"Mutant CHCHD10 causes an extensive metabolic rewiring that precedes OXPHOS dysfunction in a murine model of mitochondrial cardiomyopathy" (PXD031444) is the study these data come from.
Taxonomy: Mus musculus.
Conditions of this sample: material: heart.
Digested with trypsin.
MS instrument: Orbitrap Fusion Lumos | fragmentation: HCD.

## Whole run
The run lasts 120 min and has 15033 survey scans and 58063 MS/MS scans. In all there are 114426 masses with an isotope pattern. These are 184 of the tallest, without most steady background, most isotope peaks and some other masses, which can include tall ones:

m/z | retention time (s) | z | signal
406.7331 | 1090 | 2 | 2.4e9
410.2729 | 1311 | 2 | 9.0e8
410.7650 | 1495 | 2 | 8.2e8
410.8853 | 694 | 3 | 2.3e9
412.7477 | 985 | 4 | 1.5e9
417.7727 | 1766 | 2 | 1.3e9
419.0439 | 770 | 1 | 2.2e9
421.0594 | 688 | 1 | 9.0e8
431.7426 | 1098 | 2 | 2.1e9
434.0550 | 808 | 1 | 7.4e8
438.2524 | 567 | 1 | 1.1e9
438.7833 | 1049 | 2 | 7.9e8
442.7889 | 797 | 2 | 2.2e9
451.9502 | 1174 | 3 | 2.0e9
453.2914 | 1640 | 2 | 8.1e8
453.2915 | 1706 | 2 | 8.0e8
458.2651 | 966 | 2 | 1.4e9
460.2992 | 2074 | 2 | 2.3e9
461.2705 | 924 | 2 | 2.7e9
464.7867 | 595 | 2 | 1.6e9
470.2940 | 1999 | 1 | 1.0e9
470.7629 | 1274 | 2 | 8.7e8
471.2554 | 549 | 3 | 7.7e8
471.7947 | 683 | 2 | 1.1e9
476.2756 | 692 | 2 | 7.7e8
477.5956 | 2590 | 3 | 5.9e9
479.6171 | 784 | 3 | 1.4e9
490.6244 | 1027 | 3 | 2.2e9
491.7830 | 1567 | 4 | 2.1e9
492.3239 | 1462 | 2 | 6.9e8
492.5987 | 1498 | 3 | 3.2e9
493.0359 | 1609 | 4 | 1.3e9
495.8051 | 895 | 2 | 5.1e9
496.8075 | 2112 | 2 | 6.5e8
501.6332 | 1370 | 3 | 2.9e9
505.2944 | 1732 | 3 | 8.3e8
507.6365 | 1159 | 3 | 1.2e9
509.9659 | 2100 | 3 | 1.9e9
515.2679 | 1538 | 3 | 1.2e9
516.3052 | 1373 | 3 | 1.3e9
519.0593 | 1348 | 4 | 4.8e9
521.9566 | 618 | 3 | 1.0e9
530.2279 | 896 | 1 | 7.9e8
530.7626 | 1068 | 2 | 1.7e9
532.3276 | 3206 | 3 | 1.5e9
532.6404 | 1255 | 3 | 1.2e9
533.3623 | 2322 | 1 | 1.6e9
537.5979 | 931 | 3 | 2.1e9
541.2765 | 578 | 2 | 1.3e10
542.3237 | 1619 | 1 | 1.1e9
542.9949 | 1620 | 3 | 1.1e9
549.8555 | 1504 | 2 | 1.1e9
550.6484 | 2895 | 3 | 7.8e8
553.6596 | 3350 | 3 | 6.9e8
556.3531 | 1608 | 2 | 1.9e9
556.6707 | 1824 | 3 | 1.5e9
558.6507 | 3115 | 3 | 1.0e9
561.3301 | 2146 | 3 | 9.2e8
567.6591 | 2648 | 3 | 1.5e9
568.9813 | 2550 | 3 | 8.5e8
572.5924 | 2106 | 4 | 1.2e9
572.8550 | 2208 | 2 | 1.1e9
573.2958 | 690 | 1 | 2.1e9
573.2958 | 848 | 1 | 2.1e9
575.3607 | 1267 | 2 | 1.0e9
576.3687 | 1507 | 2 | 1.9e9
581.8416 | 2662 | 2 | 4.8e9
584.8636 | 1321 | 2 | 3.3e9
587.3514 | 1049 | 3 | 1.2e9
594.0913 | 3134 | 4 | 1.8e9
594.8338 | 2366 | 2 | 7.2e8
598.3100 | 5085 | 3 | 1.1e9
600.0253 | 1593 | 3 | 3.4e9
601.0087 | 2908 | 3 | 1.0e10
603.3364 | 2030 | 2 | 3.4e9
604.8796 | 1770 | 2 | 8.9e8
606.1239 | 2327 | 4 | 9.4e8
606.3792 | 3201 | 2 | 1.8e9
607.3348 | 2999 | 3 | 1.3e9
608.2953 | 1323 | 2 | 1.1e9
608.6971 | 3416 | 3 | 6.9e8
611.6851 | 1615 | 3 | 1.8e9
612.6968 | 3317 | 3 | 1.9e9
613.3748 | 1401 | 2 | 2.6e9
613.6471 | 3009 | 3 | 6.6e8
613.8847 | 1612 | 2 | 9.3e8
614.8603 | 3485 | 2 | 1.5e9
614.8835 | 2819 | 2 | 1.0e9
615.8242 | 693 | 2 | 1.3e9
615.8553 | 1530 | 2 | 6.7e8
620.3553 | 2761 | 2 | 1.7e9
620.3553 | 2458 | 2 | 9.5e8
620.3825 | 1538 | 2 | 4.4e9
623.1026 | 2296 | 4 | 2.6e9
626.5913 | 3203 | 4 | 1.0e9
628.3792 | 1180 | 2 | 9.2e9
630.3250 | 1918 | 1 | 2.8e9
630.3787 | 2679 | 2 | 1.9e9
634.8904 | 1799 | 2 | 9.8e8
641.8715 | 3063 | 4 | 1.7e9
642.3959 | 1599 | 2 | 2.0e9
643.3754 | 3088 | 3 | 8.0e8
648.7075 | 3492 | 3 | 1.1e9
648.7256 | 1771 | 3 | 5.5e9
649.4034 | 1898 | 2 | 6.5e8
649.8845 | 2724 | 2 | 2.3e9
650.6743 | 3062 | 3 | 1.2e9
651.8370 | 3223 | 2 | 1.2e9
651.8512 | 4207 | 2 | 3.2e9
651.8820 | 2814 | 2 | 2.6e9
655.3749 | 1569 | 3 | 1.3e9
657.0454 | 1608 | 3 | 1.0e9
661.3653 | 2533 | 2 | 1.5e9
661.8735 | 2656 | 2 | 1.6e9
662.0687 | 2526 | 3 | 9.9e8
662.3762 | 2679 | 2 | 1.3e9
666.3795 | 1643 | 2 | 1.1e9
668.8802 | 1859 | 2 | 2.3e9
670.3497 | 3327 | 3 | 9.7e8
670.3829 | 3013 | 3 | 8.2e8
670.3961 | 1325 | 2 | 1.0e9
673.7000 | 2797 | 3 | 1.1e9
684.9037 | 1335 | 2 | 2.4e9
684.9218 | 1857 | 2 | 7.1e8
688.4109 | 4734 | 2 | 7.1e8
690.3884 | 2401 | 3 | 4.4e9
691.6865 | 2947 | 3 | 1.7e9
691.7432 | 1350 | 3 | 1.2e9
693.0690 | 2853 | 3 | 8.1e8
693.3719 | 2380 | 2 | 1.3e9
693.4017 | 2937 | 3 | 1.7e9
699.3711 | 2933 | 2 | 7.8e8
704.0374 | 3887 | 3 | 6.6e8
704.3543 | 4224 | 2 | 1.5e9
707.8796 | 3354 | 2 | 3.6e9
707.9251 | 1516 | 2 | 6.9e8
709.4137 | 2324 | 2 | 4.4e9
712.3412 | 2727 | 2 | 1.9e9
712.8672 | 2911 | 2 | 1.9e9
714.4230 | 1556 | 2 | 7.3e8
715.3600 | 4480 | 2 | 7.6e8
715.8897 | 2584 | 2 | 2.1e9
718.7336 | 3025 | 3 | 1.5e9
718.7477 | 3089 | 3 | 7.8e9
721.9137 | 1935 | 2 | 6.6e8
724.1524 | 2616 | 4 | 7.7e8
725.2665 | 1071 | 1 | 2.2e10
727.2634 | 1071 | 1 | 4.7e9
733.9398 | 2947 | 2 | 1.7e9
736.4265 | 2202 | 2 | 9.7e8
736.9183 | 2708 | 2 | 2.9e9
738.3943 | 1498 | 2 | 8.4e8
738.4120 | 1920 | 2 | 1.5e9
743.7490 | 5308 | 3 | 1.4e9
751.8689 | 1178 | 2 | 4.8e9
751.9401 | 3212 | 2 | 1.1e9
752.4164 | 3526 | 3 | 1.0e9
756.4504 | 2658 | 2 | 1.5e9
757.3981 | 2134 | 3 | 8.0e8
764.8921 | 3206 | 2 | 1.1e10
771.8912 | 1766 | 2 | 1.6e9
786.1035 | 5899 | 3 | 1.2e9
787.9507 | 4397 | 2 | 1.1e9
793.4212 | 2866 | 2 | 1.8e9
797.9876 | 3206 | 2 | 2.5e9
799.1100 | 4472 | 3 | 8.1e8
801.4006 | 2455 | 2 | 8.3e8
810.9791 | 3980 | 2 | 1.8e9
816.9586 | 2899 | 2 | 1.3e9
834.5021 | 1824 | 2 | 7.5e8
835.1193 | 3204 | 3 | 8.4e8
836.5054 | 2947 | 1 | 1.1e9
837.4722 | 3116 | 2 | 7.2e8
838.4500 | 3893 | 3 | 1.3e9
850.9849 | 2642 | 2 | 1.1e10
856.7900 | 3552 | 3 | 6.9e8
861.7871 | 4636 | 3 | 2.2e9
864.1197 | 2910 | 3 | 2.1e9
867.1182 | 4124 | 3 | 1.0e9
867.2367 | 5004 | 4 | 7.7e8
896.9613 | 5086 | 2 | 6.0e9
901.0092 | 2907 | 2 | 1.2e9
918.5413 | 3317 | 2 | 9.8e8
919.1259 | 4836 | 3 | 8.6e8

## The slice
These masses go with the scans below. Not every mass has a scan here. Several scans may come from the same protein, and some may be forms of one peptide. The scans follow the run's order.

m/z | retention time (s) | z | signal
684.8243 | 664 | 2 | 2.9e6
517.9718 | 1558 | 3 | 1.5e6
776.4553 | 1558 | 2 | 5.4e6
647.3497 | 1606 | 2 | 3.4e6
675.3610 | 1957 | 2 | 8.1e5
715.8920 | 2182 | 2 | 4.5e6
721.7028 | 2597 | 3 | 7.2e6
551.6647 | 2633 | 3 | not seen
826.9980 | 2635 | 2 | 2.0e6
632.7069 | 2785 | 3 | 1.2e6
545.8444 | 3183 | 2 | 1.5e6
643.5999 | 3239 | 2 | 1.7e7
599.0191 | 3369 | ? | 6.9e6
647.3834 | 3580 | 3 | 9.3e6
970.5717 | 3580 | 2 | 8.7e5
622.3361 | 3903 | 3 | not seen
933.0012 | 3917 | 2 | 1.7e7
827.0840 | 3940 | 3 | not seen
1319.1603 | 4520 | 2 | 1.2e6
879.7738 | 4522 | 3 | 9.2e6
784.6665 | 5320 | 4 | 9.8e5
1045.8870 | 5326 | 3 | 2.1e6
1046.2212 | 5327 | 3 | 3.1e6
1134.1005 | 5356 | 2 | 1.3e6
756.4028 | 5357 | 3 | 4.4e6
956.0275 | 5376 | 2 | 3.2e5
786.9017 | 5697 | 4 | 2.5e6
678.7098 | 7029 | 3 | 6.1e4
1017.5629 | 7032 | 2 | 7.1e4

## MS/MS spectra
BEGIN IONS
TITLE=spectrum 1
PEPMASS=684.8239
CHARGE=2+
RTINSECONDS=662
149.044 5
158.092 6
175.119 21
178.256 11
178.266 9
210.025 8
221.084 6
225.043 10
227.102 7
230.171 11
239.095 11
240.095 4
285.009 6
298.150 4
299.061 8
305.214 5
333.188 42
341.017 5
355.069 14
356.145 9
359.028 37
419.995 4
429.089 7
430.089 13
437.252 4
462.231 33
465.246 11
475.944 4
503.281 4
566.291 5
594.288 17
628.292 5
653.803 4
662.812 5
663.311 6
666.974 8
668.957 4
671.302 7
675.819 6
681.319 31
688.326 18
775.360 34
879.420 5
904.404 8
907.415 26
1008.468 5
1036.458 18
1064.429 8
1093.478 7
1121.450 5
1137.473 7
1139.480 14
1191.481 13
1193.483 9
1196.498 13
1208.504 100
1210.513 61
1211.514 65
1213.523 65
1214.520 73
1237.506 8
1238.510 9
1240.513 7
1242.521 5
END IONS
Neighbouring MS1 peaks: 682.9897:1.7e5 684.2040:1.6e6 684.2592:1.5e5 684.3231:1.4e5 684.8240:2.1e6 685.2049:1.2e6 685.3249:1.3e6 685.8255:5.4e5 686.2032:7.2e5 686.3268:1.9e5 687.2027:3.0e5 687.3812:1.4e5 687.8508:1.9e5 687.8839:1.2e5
Top hit: (tmtpro)-C(cam)ESPEEGTR
ID confidence: 0.99
Explained peaks:
175.12	y1
333.19	y3
462.23	y4
688.33	y6
775.36	y7
904.40	y8
465.25	b1
594.29	b2
681.32	b3
907.42	b5
1036.46	b6
1093.48	b7
158.09	y1-NH3
671.30	y6-NH3
663.31	b3-H2O
437.25	a1
566.29	a2
879.42	a5
1008.47	a6
675.82	precursor-H2O 2+
356.15	internal PEE
305.21	cleaved tag

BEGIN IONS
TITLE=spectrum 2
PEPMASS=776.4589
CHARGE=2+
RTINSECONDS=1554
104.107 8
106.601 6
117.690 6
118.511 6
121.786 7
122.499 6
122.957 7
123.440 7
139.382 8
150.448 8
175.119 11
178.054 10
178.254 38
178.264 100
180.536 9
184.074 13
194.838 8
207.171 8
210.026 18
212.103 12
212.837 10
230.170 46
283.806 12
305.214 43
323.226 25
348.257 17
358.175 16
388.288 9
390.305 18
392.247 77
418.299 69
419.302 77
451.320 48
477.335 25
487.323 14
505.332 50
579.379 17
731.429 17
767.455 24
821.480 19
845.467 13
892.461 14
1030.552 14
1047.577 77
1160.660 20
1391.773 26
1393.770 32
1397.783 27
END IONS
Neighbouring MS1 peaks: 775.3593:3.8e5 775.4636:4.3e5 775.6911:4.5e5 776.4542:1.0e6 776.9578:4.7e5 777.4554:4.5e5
Top hit: (tmtpro)-SLPENQQK(tmtpro)
ID confidence: 0.90
Explained peaks:
451.32	y1
579.38	y2
821.48	y4
1047.58	y6
1160.66	y7
392.25	b1
505.33	b2
731.43	b4
845.47	b5
1030.55	y6-NH3
487.32	b2-H2O
477.34	a2
767.46	precursor-H2O 2+
305.21	cleaved tag

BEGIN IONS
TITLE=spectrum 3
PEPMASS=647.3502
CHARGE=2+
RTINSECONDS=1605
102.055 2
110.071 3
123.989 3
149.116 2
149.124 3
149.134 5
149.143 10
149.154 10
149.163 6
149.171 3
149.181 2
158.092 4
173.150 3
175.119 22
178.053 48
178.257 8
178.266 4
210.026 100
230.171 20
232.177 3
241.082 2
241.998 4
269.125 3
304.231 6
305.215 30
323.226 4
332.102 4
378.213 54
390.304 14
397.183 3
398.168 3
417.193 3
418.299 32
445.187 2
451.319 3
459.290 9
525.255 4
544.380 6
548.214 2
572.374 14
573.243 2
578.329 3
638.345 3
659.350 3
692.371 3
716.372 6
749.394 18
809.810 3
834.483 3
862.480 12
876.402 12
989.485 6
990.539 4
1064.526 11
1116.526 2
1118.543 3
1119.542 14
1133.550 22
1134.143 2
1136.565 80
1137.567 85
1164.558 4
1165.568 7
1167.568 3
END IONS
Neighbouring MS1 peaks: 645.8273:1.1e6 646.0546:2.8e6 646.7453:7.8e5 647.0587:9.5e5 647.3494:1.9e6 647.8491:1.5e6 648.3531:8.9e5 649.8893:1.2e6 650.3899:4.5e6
Top hit: (tmtpro)-LC(cam)GGGIQER
ID confidence: 0.99
Explained peaks:
175.12	y1
659.35	y6
716.37	y7
876.40	y8
418.30	b1
578.33	b2
692.37	b4
749.39	b5
862.48	b6
990.54	b7
158.09	y1-NH3
390.30	a1
834.48	a6
638.35	precursor-H2O 2+
102.06	imm(E)
305.22	cleaved tag

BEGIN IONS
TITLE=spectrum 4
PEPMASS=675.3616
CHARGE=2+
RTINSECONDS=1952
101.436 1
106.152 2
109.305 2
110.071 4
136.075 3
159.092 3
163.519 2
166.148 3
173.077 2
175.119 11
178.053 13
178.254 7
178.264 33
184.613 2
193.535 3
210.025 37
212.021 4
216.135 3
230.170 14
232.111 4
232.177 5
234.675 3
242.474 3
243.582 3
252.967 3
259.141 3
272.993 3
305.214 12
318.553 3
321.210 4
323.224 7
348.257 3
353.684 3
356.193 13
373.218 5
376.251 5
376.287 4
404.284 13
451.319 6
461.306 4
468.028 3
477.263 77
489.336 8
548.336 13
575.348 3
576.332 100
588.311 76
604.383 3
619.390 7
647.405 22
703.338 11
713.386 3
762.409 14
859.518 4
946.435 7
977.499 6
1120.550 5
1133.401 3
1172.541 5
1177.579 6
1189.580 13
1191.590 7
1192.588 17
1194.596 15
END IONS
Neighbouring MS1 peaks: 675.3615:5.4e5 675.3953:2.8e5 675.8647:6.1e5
Top hit: (tmtpro)-VGWN(deam)SQPTR
ID confidence: 0.99
Explained peaks:
175.12	y1
373.22	y3
588.31	y5
703.34	y6
946.44	y8
404.28	b1
461.31	b2
762.41	b4
977.50	b6
259.14	y2-NH3
356.19	y3-NH3
376.29	a1
619.39	a3
159.09	imm(W)
305.21	cleaved tag

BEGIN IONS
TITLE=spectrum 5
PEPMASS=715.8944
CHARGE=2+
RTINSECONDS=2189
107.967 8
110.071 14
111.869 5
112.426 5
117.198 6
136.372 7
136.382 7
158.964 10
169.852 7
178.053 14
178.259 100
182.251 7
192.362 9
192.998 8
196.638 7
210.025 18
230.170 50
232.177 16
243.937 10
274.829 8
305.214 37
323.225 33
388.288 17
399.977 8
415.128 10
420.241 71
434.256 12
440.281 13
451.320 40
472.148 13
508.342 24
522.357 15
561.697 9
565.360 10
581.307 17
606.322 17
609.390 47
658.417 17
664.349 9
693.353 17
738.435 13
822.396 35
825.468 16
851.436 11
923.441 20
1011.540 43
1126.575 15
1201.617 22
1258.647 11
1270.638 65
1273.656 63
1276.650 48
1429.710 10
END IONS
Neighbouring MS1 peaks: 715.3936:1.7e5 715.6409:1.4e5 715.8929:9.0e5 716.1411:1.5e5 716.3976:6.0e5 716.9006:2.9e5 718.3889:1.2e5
Top hit: (tmtpro)-DWSETGK(tmtpro)
ID confidence: 0.99
Explained peaks:
451.32	y1
508.34	y2
609.39	y3
738.44	y4
825.47	y5
1011.54	y6
420.24	b1
606.32	b2
693.35	b3
822.40	b4
923.44	b5
305.21	cleaved tag

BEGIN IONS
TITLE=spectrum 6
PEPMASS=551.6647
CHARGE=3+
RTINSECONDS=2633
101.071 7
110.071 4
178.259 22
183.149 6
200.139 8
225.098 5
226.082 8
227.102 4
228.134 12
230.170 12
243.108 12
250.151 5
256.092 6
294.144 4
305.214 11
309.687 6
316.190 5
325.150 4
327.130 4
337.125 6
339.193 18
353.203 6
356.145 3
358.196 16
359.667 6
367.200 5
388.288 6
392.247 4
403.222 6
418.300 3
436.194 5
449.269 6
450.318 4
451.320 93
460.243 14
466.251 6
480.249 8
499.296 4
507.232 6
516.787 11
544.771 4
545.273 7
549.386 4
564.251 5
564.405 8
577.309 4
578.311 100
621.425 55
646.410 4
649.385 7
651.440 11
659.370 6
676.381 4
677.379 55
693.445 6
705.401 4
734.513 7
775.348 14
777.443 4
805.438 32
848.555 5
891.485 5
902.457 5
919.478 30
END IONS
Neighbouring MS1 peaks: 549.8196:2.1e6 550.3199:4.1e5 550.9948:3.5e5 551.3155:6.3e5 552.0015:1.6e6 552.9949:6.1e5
Top hit: (tmtpro)-SGEVQNLAVK(tmtpro)
ID confidence: 0.99
Explained peaks:
451.32	y1
621.43	y3
734.51	y4
848.56	y5
392.25	b1
449.27	b2
578.31	b3
677.38	b4
805.44	b5
919.48	b6
659.37	b4-H2O
902.46	b6-NH3
649.39	a4
777.44	a5
891.49	a6
200.14	internal VQ-CO
228.13	internal VQ
243.11	internal QN
101.07	imm(Q)
305.21	cleaved tag

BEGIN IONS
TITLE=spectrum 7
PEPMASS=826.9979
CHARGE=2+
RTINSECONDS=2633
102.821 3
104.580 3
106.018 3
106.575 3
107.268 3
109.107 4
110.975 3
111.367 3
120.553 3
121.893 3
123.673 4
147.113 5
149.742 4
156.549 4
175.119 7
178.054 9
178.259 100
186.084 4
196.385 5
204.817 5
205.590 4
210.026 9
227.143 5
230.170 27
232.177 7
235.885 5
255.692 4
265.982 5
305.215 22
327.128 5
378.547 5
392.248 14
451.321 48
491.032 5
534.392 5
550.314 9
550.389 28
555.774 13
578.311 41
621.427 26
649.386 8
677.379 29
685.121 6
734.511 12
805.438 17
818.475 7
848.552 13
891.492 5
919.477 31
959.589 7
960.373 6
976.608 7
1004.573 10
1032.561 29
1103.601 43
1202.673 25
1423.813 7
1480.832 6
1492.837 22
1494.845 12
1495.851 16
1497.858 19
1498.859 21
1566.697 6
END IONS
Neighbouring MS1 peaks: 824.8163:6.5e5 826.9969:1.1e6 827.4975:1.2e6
The same neutral mass as scan 6, at another charge and at about the same time. Recurring here: scan 6's b3, b4, b5, b6, y1, y3, y4 and y5.
Top hit: (tmtpro)-SGEVQNLAVK(tmtpro)
ID confidence: 0.99
Explained peaks:
451.32	y1
550.39	y2
621.43	y3
734.51	y4
848.55	y5
976.61	y6
392.25	b1
578.31	b3
677.38	b4
805.44	b5
919.48	b6
1032.56	b7
1103.60	b8
1202.67	b9
959.59	y6-NH3
550.31	a3
649.39	a4
891.49	a6
1004.57	a7
818.48	precursor-NH3 2+
305.22	cleaved tag

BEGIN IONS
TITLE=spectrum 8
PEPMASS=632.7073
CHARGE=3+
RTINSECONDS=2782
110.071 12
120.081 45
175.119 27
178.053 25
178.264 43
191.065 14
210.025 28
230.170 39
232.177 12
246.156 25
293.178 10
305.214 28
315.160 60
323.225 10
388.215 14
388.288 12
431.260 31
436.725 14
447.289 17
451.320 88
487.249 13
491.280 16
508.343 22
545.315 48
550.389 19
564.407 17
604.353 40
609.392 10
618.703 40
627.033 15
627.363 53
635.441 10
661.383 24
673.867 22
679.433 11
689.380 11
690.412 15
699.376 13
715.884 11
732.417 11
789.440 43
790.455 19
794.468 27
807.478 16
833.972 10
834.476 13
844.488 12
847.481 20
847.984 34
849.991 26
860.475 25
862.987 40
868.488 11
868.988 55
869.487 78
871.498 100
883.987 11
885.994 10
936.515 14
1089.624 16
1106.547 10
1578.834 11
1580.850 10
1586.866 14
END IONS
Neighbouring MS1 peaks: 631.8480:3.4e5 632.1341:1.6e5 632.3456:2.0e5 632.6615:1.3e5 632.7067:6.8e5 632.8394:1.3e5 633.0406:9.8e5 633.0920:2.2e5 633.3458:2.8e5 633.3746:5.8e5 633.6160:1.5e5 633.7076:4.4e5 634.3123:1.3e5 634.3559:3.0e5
Top hit: (tmtpro)-LRATDLDQEVK(tmtpro)
ID confidence: 0.99
Explained peaks:
451.32	y1
550.39	y2
679.43	y3
323.23	b3 2+
431.26	b5 2+
1089.62	b7
545.32	b7 2+
673.87	b9 2+
844.49	b5-NH3
627.03	precursor-NH3 3+
305.21	cleaved tag

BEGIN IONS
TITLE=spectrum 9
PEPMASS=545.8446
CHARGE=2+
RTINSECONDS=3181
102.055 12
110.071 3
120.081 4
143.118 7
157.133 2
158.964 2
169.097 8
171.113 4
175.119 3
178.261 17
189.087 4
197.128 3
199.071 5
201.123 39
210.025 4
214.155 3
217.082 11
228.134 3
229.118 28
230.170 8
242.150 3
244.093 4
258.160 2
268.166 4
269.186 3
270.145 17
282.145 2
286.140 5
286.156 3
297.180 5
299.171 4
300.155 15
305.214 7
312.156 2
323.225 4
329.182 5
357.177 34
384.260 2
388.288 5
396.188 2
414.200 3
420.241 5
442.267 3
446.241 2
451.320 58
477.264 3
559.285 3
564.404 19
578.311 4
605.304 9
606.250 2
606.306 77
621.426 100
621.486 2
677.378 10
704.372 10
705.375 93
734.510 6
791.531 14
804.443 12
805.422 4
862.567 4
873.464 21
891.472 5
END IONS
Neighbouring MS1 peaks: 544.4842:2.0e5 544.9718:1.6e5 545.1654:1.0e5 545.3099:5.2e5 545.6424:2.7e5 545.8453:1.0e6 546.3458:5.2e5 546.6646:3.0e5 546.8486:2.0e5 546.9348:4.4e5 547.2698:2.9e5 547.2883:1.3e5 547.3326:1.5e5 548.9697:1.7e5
Top hit: DIAGIGLK(tmtpro)
ID confidence: 0.99
Explained peaks:
451.32	y1
564.40	y2
621.43	y3
734.51	y4
791.53	y5
862.57	y6
229.12	b2
300.16	b3
357.18	b4
282.15	b3-H2O
201.12	a2
329.18	a4
143.12	internal GI-CO
171.11	internal GI
228.13	internal GIG
242.15	internal IAG
299.17	internal AGIG
305.21	cleaved tag

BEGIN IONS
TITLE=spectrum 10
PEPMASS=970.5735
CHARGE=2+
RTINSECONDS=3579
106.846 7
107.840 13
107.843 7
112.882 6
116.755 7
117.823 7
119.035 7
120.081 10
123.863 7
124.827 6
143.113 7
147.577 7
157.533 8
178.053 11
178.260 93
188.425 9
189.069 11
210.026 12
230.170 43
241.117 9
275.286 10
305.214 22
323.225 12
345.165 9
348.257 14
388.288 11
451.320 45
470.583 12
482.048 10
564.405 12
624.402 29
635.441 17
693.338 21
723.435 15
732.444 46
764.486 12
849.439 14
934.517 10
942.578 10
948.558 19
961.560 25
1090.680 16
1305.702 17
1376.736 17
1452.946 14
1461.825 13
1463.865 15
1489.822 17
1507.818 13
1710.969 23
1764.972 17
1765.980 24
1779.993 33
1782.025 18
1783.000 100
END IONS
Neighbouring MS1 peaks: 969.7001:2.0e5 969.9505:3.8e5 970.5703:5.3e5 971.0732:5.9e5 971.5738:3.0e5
Top hit: (tmtpro)-GDTDRLTLEALK(tmtpro)
ID confidence: 0.99
Explained peaks:
451.32	y1
564.41	y2
635.44	y3
764.49	y4
624.40	y8 2+
1463.87	y10
732.44	y10 2+
693.34	b4
849.44	b5
1305.70	b9
1376.74	b10
1489.82	b11
723.44	y10-H2O 2+
1461.83	a11
961.56	precursor-H2O 2+
305.21	cleaved tag

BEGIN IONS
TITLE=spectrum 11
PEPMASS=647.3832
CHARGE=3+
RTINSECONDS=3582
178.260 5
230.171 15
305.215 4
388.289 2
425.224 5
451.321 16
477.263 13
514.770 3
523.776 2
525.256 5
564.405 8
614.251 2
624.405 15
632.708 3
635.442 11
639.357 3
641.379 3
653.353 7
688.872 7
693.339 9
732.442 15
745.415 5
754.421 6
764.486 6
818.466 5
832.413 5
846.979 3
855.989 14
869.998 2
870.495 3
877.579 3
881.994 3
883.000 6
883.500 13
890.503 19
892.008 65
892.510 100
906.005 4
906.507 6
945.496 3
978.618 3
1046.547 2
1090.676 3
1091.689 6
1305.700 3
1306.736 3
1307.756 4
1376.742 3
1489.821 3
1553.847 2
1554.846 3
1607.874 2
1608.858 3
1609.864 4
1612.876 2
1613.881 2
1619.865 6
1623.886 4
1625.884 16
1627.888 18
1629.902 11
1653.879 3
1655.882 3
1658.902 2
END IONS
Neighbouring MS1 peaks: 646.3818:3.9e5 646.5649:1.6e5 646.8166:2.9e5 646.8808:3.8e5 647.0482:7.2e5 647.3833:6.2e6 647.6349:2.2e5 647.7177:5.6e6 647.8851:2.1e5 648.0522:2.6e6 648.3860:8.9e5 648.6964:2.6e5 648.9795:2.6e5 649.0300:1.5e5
Same neutral mass as scan 10, in a different charge state and at about the same time. The peaks in common include scan 10's b10, b11, y1, y2, y3, y4, y8 2+ and y10 2+.
Top hit: (tmtpro)-GDTDRLTLEALK(tmtpro)
ID confidence: 0.99
Explained peaks:
451.32	y1
564.41	y2
635.44	y3
764.49	y4
978.62	y6
624.41	y8 2+
732.44	y10 2+
477.26	b2
693.34	b4
425.22	b5 2+
1305.70	b9
653.35	b9 2+
1376.74	b10
688.87	b10 2+
1489.82	b11
745.42	b11 2+
832.41	b5-NH3
945.50	b6-NH3
1046.55	b7-NH3
523.78	b7-NH3 2+
641.38	precursor-H2O 3+
305.22	cleaved tag

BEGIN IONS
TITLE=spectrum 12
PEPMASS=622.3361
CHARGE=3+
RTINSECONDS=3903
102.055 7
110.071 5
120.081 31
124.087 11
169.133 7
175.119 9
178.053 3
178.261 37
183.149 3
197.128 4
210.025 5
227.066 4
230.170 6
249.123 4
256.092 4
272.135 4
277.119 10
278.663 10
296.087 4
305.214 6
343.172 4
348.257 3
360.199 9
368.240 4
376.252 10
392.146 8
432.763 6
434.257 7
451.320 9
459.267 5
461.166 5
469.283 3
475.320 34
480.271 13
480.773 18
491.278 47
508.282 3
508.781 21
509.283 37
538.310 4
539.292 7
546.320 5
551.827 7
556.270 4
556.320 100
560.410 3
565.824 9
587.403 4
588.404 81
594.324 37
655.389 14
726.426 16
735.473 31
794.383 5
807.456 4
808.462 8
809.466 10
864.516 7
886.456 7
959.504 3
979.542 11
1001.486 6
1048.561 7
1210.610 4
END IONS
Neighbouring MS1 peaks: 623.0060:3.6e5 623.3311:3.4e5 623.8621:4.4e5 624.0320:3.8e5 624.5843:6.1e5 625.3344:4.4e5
Top hit: (tmtpro)-AVIFEDC(cam)AVPVANR
ID confidence: 0.99
Explained peaks:
175.12	y1
360.20	y3
459.27	y4
556.32	y5
278.66	y5 2+
655.39	y6
726.43	y7
886.46	y8
1001.49	y9
376.25	b1
475.32	b2
588.40	b3
735.47	b4
864.52	b5
979.54	b6
1210.61	b8
272.14	y2-NH3
343.17	y3-NH3
539.29	y5-NH3
348.26	a1
560.41	a3
169.13	internal VP-CO
197.13	internal VP
249.12	internal FE-CO
277.12	internal FE
392.15	internal FED
102.06	imm(E)
120.08	imm(F)
305.21	cleaved tag

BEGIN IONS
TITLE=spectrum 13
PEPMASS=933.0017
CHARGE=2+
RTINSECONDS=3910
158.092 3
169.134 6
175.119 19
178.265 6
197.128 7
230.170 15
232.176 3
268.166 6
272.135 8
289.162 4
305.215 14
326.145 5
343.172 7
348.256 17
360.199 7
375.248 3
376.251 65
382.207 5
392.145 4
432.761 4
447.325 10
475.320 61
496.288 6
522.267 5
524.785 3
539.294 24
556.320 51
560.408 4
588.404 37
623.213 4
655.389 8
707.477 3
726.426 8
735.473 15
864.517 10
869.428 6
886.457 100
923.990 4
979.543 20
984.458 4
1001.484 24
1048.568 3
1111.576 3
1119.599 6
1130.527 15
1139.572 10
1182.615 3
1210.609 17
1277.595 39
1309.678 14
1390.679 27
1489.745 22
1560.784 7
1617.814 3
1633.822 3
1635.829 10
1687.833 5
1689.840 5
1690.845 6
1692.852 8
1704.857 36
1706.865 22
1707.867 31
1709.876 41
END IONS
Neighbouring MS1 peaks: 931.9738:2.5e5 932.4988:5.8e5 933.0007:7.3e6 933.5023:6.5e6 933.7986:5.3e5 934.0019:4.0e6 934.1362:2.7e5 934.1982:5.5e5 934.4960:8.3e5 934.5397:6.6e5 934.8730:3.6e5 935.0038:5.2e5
The same neutral mass as scan 12, in a different charge state and at about the same time. The peaks in common include that scan's b8, y1, y3, y5, y6, y7, y8 and y9.
Top hit: (tmtpro)-AVIFEDC(cam)AVPVANR
ID confidence: 0.99
Explained peaks:
175.12	y1
289.16	y2
360.20	y3
556.32	y5
655.39	y6
726.43	y7
886.46	y8
1001.48	y9
1130.53	y10
1277.60	y11
1390.68	y12
1489.75	y13
376.25	b1
475.32	b2
588.40	b3
735.47	b4
864.52	b5
979.54	b6
1139.57	b7
1210.61	b8
1309.68	b9
158.09	y1-NH3
272.14	y2-NH3
343.17	y3-NH3
539.29	y5-NH3
869.43	y8-NH3
984.46	y9-NH3
348.26	a1
447.33	a2
560.41	a3
707.48	a4
1111.58	a7
1182.62	a8
923.99	precursor-H2O 2+
169.13	internal VP-CO
197.13	internal VP
268.17	internal AVP
382.21	internal PVAN
392.15	internal FED
305.22	cleaved tag

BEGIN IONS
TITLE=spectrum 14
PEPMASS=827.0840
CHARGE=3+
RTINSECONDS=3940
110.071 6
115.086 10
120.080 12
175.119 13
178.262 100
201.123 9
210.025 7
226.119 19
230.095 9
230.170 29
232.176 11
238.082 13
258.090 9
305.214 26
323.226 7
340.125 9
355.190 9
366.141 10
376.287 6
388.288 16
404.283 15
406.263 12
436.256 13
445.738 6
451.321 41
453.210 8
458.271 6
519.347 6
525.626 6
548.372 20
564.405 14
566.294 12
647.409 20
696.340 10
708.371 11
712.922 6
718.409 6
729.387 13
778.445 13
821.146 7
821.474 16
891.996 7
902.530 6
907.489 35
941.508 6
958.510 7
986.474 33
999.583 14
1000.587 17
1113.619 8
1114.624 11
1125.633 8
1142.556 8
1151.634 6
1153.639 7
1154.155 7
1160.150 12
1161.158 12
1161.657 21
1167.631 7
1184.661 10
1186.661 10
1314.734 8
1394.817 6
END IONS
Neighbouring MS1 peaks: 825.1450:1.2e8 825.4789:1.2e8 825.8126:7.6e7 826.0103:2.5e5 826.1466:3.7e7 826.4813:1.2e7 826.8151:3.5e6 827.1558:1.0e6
Top hit: (tmtpro)-TIQMEPQFGGVPC(cam)PETVQR selected as M+1
ID confidence: 0.50
Alternatives: (tmtpro)-TIQMEPQ(deam)FGGVPC(cam)PETVQR (0.40)
Deamidation and a 13C precursor both add about 1 Da.
Explained peaks (best match):
175.12	y1
729.39	y6
986.47	y8
1142.56	y10
406.26	b1
519.35	b2
647.41	b3
778.45	b4
907.49	b5
120.08	imm(F)
305.21	cleaved tag

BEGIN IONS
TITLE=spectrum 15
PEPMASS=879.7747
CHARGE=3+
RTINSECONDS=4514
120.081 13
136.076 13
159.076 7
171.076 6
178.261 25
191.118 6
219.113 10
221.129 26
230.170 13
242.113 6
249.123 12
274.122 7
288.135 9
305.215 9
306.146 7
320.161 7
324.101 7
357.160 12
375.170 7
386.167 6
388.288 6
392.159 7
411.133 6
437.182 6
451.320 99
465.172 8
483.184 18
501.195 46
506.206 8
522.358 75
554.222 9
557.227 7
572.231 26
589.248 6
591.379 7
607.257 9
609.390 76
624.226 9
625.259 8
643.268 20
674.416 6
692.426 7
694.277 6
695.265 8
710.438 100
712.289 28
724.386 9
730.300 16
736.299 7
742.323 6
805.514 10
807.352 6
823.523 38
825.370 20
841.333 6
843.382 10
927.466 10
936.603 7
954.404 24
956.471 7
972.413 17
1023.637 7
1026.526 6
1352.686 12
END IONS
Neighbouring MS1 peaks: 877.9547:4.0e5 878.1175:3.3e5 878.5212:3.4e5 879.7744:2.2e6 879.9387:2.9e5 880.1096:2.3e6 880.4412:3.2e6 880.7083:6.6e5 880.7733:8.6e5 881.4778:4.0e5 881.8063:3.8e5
Top hit: FASYC(cam)LTEPGSGSDAASLLTSAK(tmtpro)
ID confidence: 0.99
Explained peaks:
451.32	y1
522.36	y2
609.39	y3
710.44	y4
823.52	y5
936.60	y6
1023.64	y7
219.11	b2
306.15	b3
742.32	b6
972.41	b8
591.38	y3-H2O
692.43	y4-H2O
805.51	y5-H2O
288.14	b3-H2O
954.40	b8-H2O
191.12	a2
159.08	internal AS
242.11	internal PGS
274.12	internal C(cam)L
324.10	internal YC(cam)
357.16	internal C(cam)LT-H2O
375.17	internal C(cam)LT
386.17	internal PGSGS
411.13	internal SYC(cam)
437.18	internal YC(cam)L
501.20	internal PGSGSD
120.08	imm(F)
136.08	imm(Y)
305.22	cleaved tag

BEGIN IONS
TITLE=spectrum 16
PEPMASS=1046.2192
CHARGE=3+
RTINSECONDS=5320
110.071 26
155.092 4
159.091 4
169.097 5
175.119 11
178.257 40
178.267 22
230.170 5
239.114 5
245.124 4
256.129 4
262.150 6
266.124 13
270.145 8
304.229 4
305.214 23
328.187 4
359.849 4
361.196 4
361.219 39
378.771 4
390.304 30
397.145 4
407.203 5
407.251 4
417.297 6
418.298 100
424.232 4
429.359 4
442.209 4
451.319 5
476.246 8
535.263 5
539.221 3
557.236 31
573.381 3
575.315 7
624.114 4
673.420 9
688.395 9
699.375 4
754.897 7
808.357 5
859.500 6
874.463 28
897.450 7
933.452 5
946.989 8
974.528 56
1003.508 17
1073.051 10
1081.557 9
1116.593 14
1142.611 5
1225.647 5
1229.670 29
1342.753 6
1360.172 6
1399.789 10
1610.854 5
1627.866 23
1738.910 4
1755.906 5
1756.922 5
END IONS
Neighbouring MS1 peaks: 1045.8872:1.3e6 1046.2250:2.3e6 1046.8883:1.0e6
Top hit: (tmtpro)-LPGTWDPATHQGGNGILLEGELVDVSR selected as M+1
ID confidence: 0.99
Explained peaks:
175.12	y1
262.15	y2
361.22	y3
476.25	y4
575.32	y5
688.40	y6
874.46	y8
1003.51	y9
1116.59	y10
1229.67	y11
1342.75	y12
1399.79	y13
1627.87	y16
1755.91	y17
946.99	y18 2+
1081.56	y21 2+
418.30	b1
673.42	b4
859.50	b5
974.53	b6
1142.61	b8
754.90	b11 2+
897.45	b15 2+
245.12	y2-NH3
1610.85	y16-NH3
1738.91	y17-NH3
1073.05	y21-NH3 2+
1225.65	b9-H2O
390.30	a1
169.10	internal PA
239.11	internal TH
256.13	internal PGT
266.12	internal HQ
270.15	internal PAT
328.19	internal LVD
407.20	internal PATH
442.21	internal PGTW
535.26	internal PATHQ
557.24	internal PGTWD
110.07	imm(H)
159.09	imm(W)
305.21	cleaved tag
1756.92	y17 13C

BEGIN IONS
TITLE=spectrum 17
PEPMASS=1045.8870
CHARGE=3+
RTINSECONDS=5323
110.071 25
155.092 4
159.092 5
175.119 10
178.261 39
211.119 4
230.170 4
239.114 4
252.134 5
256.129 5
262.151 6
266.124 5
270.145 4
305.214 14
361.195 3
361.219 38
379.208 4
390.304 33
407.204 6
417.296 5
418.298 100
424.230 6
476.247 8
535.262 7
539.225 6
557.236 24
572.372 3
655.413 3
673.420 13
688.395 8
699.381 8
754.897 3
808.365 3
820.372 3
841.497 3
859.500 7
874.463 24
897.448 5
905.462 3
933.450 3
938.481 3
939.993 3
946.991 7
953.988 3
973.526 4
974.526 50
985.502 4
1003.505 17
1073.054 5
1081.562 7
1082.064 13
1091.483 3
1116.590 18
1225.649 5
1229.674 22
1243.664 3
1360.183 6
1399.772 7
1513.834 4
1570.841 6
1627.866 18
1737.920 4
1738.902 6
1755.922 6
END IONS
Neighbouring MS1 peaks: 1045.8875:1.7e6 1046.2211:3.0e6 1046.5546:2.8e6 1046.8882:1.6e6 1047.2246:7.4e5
Top hit: (tmtpro)-LPGTWDPATHQGGNGILLEGELVDVSR
ID confidence: 0.99
Explained peaks:
175.12	y1
262.15	y2
361.22	y3
476.25	y4
688.40	y6
874.46	y8
1003.51	y9
1116.59	y10
1229.67	y11
1399.77	y13
1513.83	y14
1570.84	y15
1627.87	y16
1755.92	y17
946.99	y18 2+
1081.56	y21 2+
418.30	b1
572.37	b3
673.42	b4
859.50	b5
974.53	b6
1243.66	b9
754.90	b11 2+
897.45	b15 2+
953.99	b16 2+
985.50	y9-H2O
1737.92	y17-H2O
1738.90	y17-NH3
938.48	y18-NH3 2+
1073.05	y21-NH3 2+
655.41	b4-H2O
841.50	b5-H2O
1225.65	b9-H2O
390.30	a1
211.12	internal TH-CO
239.11	internal TH
252.13	internal PAT-H2O
256.13	internal PGT
266.12	internal HQ
270.15	internal PAT
407.20	internal PATH
535.26	internal PATHQ
557.24	internal PGTWD
110.07	imm(H)
159.09	imm(W)
305.21	cleaved tag
1082.06	y21 2+ 13C

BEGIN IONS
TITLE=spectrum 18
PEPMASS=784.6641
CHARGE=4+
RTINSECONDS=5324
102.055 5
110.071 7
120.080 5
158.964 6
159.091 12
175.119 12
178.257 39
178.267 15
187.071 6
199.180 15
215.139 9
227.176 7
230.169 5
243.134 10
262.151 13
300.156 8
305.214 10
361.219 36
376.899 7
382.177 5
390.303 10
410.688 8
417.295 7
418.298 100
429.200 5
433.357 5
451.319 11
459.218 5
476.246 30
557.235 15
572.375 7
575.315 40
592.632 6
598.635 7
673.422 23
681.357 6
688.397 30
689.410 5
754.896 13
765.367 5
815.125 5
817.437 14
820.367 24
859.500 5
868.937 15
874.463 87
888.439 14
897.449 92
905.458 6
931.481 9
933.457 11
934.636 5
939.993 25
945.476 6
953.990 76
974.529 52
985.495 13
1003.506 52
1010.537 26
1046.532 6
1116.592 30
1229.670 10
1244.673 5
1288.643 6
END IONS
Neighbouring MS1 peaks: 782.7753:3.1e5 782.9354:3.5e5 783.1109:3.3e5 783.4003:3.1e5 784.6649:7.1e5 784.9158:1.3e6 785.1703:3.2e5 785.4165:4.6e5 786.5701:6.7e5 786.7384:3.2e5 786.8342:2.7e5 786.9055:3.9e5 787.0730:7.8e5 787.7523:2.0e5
Same neutral mass as scan 17, in a different charge state and at about the same time. Recurring here: scan 17's y2, y3, y4, y6, y8, y9, y10 and y11.
Top hit: (tmtpro)-LPGTWDPATHQGGNGILLEGELVDVSR
ID confidence: 0.99
Explained peaks:
175.12	y1
262.15	y2
361.22	y3
476.25	y4
575.32	y5
688.40	y6
817.44	y7
874.46	y8
1003.51	y9
1116.59	y10
1229.67	y11
418.30	b1
572.38	b3
673.42	b4
859.50	b5
974.53	b6
754.90	b11 2+
868.94	b14 2+
897.45	b15 2+
953.99	b16 2+
1010.54	b17 2+
459.22	y4-NH3
985.50	y9-H2O
888.44	b15-H2O 2+
945.48	b16-NH3 2+
390.30	a1
187.07	internal EG
199.18	internal IL-CO
215.14	internal LE-CO
227.18	internal IL
243.13	internal LE
300.16	internal LEG
429.20	internal LEGE
557.24	internal PGTWD
102.06	imm(E)
110.07	imm(H)
159.09	imm(W)
305.21	cleaved tag

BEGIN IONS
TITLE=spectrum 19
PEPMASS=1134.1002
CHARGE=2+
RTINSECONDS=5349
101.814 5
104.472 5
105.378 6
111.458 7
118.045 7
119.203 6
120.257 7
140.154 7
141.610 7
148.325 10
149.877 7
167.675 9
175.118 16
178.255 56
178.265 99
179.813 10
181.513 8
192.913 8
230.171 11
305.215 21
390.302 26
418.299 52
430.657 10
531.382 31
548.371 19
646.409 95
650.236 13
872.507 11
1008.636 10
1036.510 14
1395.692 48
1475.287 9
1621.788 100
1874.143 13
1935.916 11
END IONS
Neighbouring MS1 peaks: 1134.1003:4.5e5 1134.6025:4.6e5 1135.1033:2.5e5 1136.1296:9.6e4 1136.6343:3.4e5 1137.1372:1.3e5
Top hit: (tmtpro)-LLDPEPYVGEMSTATLAR
ID confidence: 0.90
Explained peaks:
175.12	y1
1036.51	y10
1395.69	y13
1621.79	y15
418.30	b1
531.38	b2
646.41	b3
872.51	b5
390.30	a1
305.22	cleaved tag

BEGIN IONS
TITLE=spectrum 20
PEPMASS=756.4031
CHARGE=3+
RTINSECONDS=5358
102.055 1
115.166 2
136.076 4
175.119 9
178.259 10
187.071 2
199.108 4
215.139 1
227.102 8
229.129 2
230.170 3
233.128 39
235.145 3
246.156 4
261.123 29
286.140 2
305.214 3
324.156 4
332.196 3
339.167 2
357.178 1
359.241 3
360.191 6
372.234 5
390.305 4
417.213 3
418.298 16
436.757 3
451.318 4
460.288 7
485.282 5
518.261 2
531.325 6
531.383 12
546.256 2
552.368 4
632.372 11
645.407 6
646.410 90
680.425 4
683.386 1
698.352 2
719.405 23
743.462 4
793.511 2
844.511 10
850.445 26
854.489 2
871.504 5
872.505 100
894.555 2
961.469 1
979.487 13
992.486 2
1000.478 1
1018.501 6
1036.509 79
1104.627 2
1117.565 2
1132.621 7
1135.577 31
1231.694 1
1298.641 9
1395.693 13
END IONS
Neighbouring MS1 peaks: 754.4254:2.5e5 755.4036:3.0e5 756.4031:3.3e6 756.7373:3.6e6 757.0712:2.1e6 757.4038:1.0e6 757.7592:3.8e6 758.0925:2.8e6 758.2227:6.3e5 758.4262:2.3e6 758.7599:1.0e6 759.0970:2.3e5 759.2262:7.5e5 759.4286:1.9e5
The same neutral mass as scan 19, in a different charge state and at about the same time. Recurring here: scan 19's b1, b2, b3, b5, y1, y10 and y13.
Top hit: (tmtpro)-LLDPEPYVGEMSTATLAR
ID confidence: 0.99
Explained peaks:
175.12	y1
246.16	y2
359.24	y3
460.29	y4
531.33	y5
632.37	y6
719.41	y7
850.45	y8
979.49	y9
1036.51	y10
1135.58	y11
1298.64	y12
1395.69	y13
698.35	y13 2+
418.30	b1
531.38	b2
646.41	b3
743.46	b4
872.51	b5
1132.62	b7
1231.69	b8
229.13	y2-NH3
417.21	y8-NH3 2+
961.47	y9-H2O
1018.50	y10-H2O
1117.57	y11-H2O
854.49	b5-H2O
390.31	a1
844.51	a5
1104.63	a7
187.07	internal GE
199.11	internal PE-CO
215.14	internal TL
227.10	internal PE
233.13	internal PY-CO
261.12	internal PY
286.14	internal VGE
324.16	internal PEP
360.19	internal PYV
546.26	internal PYVGE
102.06	imm(E)
136.08	imm(Y)
305.21	cleaved tag

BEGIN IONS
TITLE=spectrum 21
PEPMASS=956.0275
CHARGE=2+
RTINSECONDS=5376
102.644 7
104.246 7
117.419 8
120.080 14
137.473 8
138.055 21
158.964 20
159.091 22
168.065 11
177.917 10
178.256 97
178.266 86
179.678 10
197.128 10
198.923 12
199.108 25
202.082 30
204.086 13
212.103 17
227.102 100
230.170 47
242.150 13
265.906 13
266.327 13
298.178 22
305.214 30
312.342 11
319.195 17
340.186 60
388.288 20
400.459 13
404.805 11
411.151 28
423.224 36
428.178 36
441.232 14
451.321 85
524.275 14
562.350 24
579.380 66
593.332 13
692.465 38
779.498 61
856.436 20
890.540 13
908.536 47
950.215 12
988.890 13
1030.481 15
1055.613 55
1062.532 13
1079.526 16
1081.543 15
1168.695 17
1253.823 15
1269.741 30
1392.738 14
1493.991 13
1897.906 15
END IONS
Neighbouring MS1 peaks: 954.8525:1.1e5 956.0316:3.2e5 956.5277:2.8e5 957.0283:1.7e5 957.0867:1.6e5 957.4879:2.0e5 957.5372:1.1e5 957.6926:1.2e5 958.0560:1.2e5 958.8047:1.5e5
Top hit: SNPELTTLFESIQK(tmtpro)
ID confidence: 0.99
Explained peaks:
451.32	y1
579.38	y2
692.47	y3
779.50	y4
908.54	y5
1055.61	y6
1168.70	y7
1269.74	y8
202.08	b2
428.18	b4
856.44	b8
562.35	y2-NH3
411.15	b4-NH3
340.19	internal PEL
441.23	internal PELT
120.08	imm(F)
305.21	cleaved tag

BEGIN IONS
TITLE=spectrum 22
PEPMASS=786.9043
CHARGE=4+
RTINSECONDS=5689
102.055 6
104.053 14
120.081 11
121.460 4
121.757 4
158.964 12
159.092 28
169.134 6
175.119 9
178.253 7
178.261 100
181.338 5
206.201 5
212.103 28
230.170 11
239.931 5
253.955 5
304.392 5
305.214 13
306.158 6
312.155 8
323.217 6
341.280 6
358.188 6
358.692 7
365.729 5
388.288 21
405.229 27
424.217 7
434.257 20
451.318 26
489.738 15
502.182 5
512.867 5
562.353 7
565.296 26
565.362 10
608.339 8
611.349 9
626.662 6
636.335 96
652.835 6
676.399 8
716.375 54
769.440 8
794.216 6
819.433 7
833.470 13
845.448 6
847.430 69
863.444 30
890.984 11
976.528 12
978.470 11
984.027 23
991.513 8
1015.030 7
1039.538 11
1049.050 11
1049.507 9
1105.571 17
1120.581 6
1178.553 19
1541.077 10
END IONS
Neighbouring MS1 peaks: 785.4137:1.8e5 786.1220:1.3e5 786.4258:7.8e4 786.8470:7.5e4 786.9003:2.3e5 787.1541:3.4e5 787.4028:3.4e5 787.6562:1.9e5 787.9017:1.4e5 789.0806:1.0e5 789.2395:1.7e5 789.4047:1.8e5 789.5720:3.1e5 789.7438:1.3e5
Top hit: (tmtpro)-EMAPNMAEWDQK(tmtpro)ELFPVDVMR
ID confidence: 0.99
Explained peaks:
175.12	y1
306.16	y2
405.23	y3
716.38	y6
358.69	y6 2+
863.44	y7
976.53	y8
1105.57	y9
769.44	y10 2+
833.47	y11 2+
890.98	y12 2+
984.03	y13 2+
434.26	b1
565.30	b2
636.34	b3
847.43	b5
978.47	b6
1049.51	b7
1178.55	b8
1039.54	y14-H2O 2+
608.34	a3
819.43	a5
212.10	internal PN
312.16	internal PVD
562.35	internal K(tmtpro)E
676.40	internal DQK(tmtpro)
102.06	imm(E)
104.05	imm(M)
120.08	imm(F)
159.09	imm(W)
305.21	cleaved tag

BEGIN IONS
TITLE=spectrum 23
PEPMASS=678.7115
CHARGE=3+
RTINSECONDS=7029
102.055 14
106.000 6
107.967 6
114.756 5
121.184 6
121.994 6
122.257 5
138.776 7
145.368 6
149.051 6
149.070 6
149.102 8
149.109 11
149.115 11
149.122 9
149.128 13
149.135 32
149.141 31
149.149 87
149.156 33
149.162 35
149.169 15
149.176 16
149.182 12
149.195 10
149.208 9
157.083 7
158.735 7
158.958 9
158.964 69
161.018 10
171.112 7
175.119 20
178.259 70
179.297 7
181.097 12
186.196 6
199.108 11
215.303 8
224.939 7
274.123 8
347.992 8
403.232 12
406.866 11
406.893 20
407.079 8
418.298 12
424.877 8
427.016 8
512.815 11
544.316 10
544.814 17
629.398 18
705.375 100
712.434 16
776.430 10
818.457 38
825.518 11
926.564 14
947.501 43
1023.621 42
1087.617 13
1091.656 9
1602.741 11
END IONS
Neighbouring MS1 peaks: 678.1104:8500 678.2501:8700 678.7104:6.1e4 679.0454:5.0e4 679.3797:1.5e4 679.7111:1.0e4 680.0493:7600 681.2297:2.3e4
Top hit: (tmtpro)-LGDDLEPTLM(ox)LLLDR
ID confidence: 0.99
Explained peaks:
175.12	y1
403.23	y3
629.40	y5
776.43	y6
1087.62	y9
544.32	y9 2+
418.30	b1
705.38	b4
818.46	b5
947.50	b6
712.43	y6-CH4SO
825.52	y7-CH4SO
926.56	y8-CH4SO
1023.62	y9-CH4SO
102.06	imm(E)

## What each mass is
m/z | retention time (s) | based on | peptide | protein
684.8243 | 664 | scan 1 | (tmtpro)-C(cam)ESPEEGTR | Cand2
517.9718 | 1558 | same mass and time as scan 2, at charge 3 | (tmtpro)-SLPENQQK(tmtpro) | Carnmt1
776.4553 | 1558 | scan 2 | (tmtpro)-SLPENQQK(tmtpro) | Carnmt1
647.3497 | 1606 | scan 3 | (tmtpro)-LC(cam)GGGIQER | Spon1
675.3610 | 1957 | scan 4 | (tmtpro)-VGWN(deam)SQPTR | Acad8
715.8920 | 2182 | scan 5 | (tmtpro)-DWSETGK(tmtpro) | Carnmt1
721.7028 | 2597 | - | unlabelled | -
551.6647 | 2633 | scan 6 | (tmtpro)-SGEVQNLAVK(tmtpro) | Cand2
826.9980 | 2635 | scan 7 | (tmtpro)-SGEVQNLAVK(tmtpro) | Cand2
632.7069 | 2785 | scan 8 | (tmtpro)-LRATDLDQEVK(tmtpro) | Cand2
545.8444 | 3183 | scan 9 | DIAGIGLK(tmtpro) | Cand2
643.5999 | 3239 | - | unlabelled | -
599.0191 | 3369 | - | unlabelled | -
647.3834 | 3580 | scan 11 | (tmtpro)-GDTDRLTLEALK(tmtpro) | Arpin
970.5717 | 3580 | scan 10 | (tmtpro)-GDTDRLTLEALK(tmtpro) | Arpin
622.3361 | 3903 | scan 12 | (tmtpro)-AVIFEDC(cam)AVPVANR | Acad8
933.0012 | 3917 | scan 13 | (tmtpro)-AVIFEDC(cam)AVPVANR | Acad8
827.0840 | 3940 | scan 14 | (tmtpro)-TIQMEPQFGGVPC(cam)PETVQR selected as M+1 (uncertain) | Spon1
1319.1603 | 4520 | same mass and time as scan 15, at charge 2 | FASYC(cam)LTEPGSGSDAASLLTSAK(tmtpro) | Acad8
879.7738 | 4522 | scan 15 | FASYC(cam)LTEPGSGSDAASLLTSAK(tmtpro) | Acad8
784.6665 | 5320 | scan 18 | (tmtpro)-LPGTWDPATHQGGNGILLEGELVDVSR | Arpin
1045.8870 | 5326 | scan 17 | (tmtpro)-LPGTWDPATHQGGNGILLEGELVDVSR | Arpin
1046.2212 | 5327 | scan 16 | (tmtpro)-LPGTWDPATHQGGNGILLEGELVDVSR selected as M+1 | Arpin
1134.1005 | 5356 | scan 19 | (tmtpro)-LLDPEPYVGEMSTATLAR | Cand2
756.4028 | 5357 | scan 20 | (tmtpro)-LLDPEPYVGEMSTATLAR | Cand2
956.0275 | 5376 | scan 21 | SNPELTTLFESIQK(tmtpro) | Cand2
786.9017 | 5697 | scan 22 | (tmtpro)-EMAPNMAEWDQK(tmtpro)ELFPVDVMR | Acad8
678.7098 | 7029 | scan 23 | (tmtpro)-LGDDLEPTLM(ox)LLLDR | Cand2
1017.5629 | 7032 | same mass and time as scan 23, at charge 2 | (tmtpro)-LGDDLEPTLM(ox)LLLDR | Cand2

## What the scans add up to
- Scans 1, 6, 7, 8, 9, 19, 20, 21 and 23: 7 peptides of Cullin-associated NEDD8-dissociated protein 2 (Cand2, Q6ZQ73). These scans cover residues 61-70, 104-111, 559-587, 605-619, 944-952 and 1208-1221 of its 1235 residues.
- Scans 2 and 5: 2 peptides of Carnosine N-methyltransferase (Carnmt1, Q80UY1). These scans cover residues 84-91 and 159-165 of its 400 residues.
- Scans 3 and 14: 2 peptides of Spondin-1 (Spon1, Q8VCC9). These scans cover residues 694-712 and 769-777 of its 807 residues.
- Scans 4, 12, 13, 15 and 22: 4 peptides of Isobutyryl-CoA dehydrogenase, mitochondrial (Acad8, Q9D7B6). These scans cover residues 57-77, 153-175 and 234-256 of its 413 residues.
- Scans 10, 11, 16, 17 and 18: 2 peptides of Arpin (Arpin, Q9D0A3). These scans cover residues 20-46 and 106-117 of its 226 residues.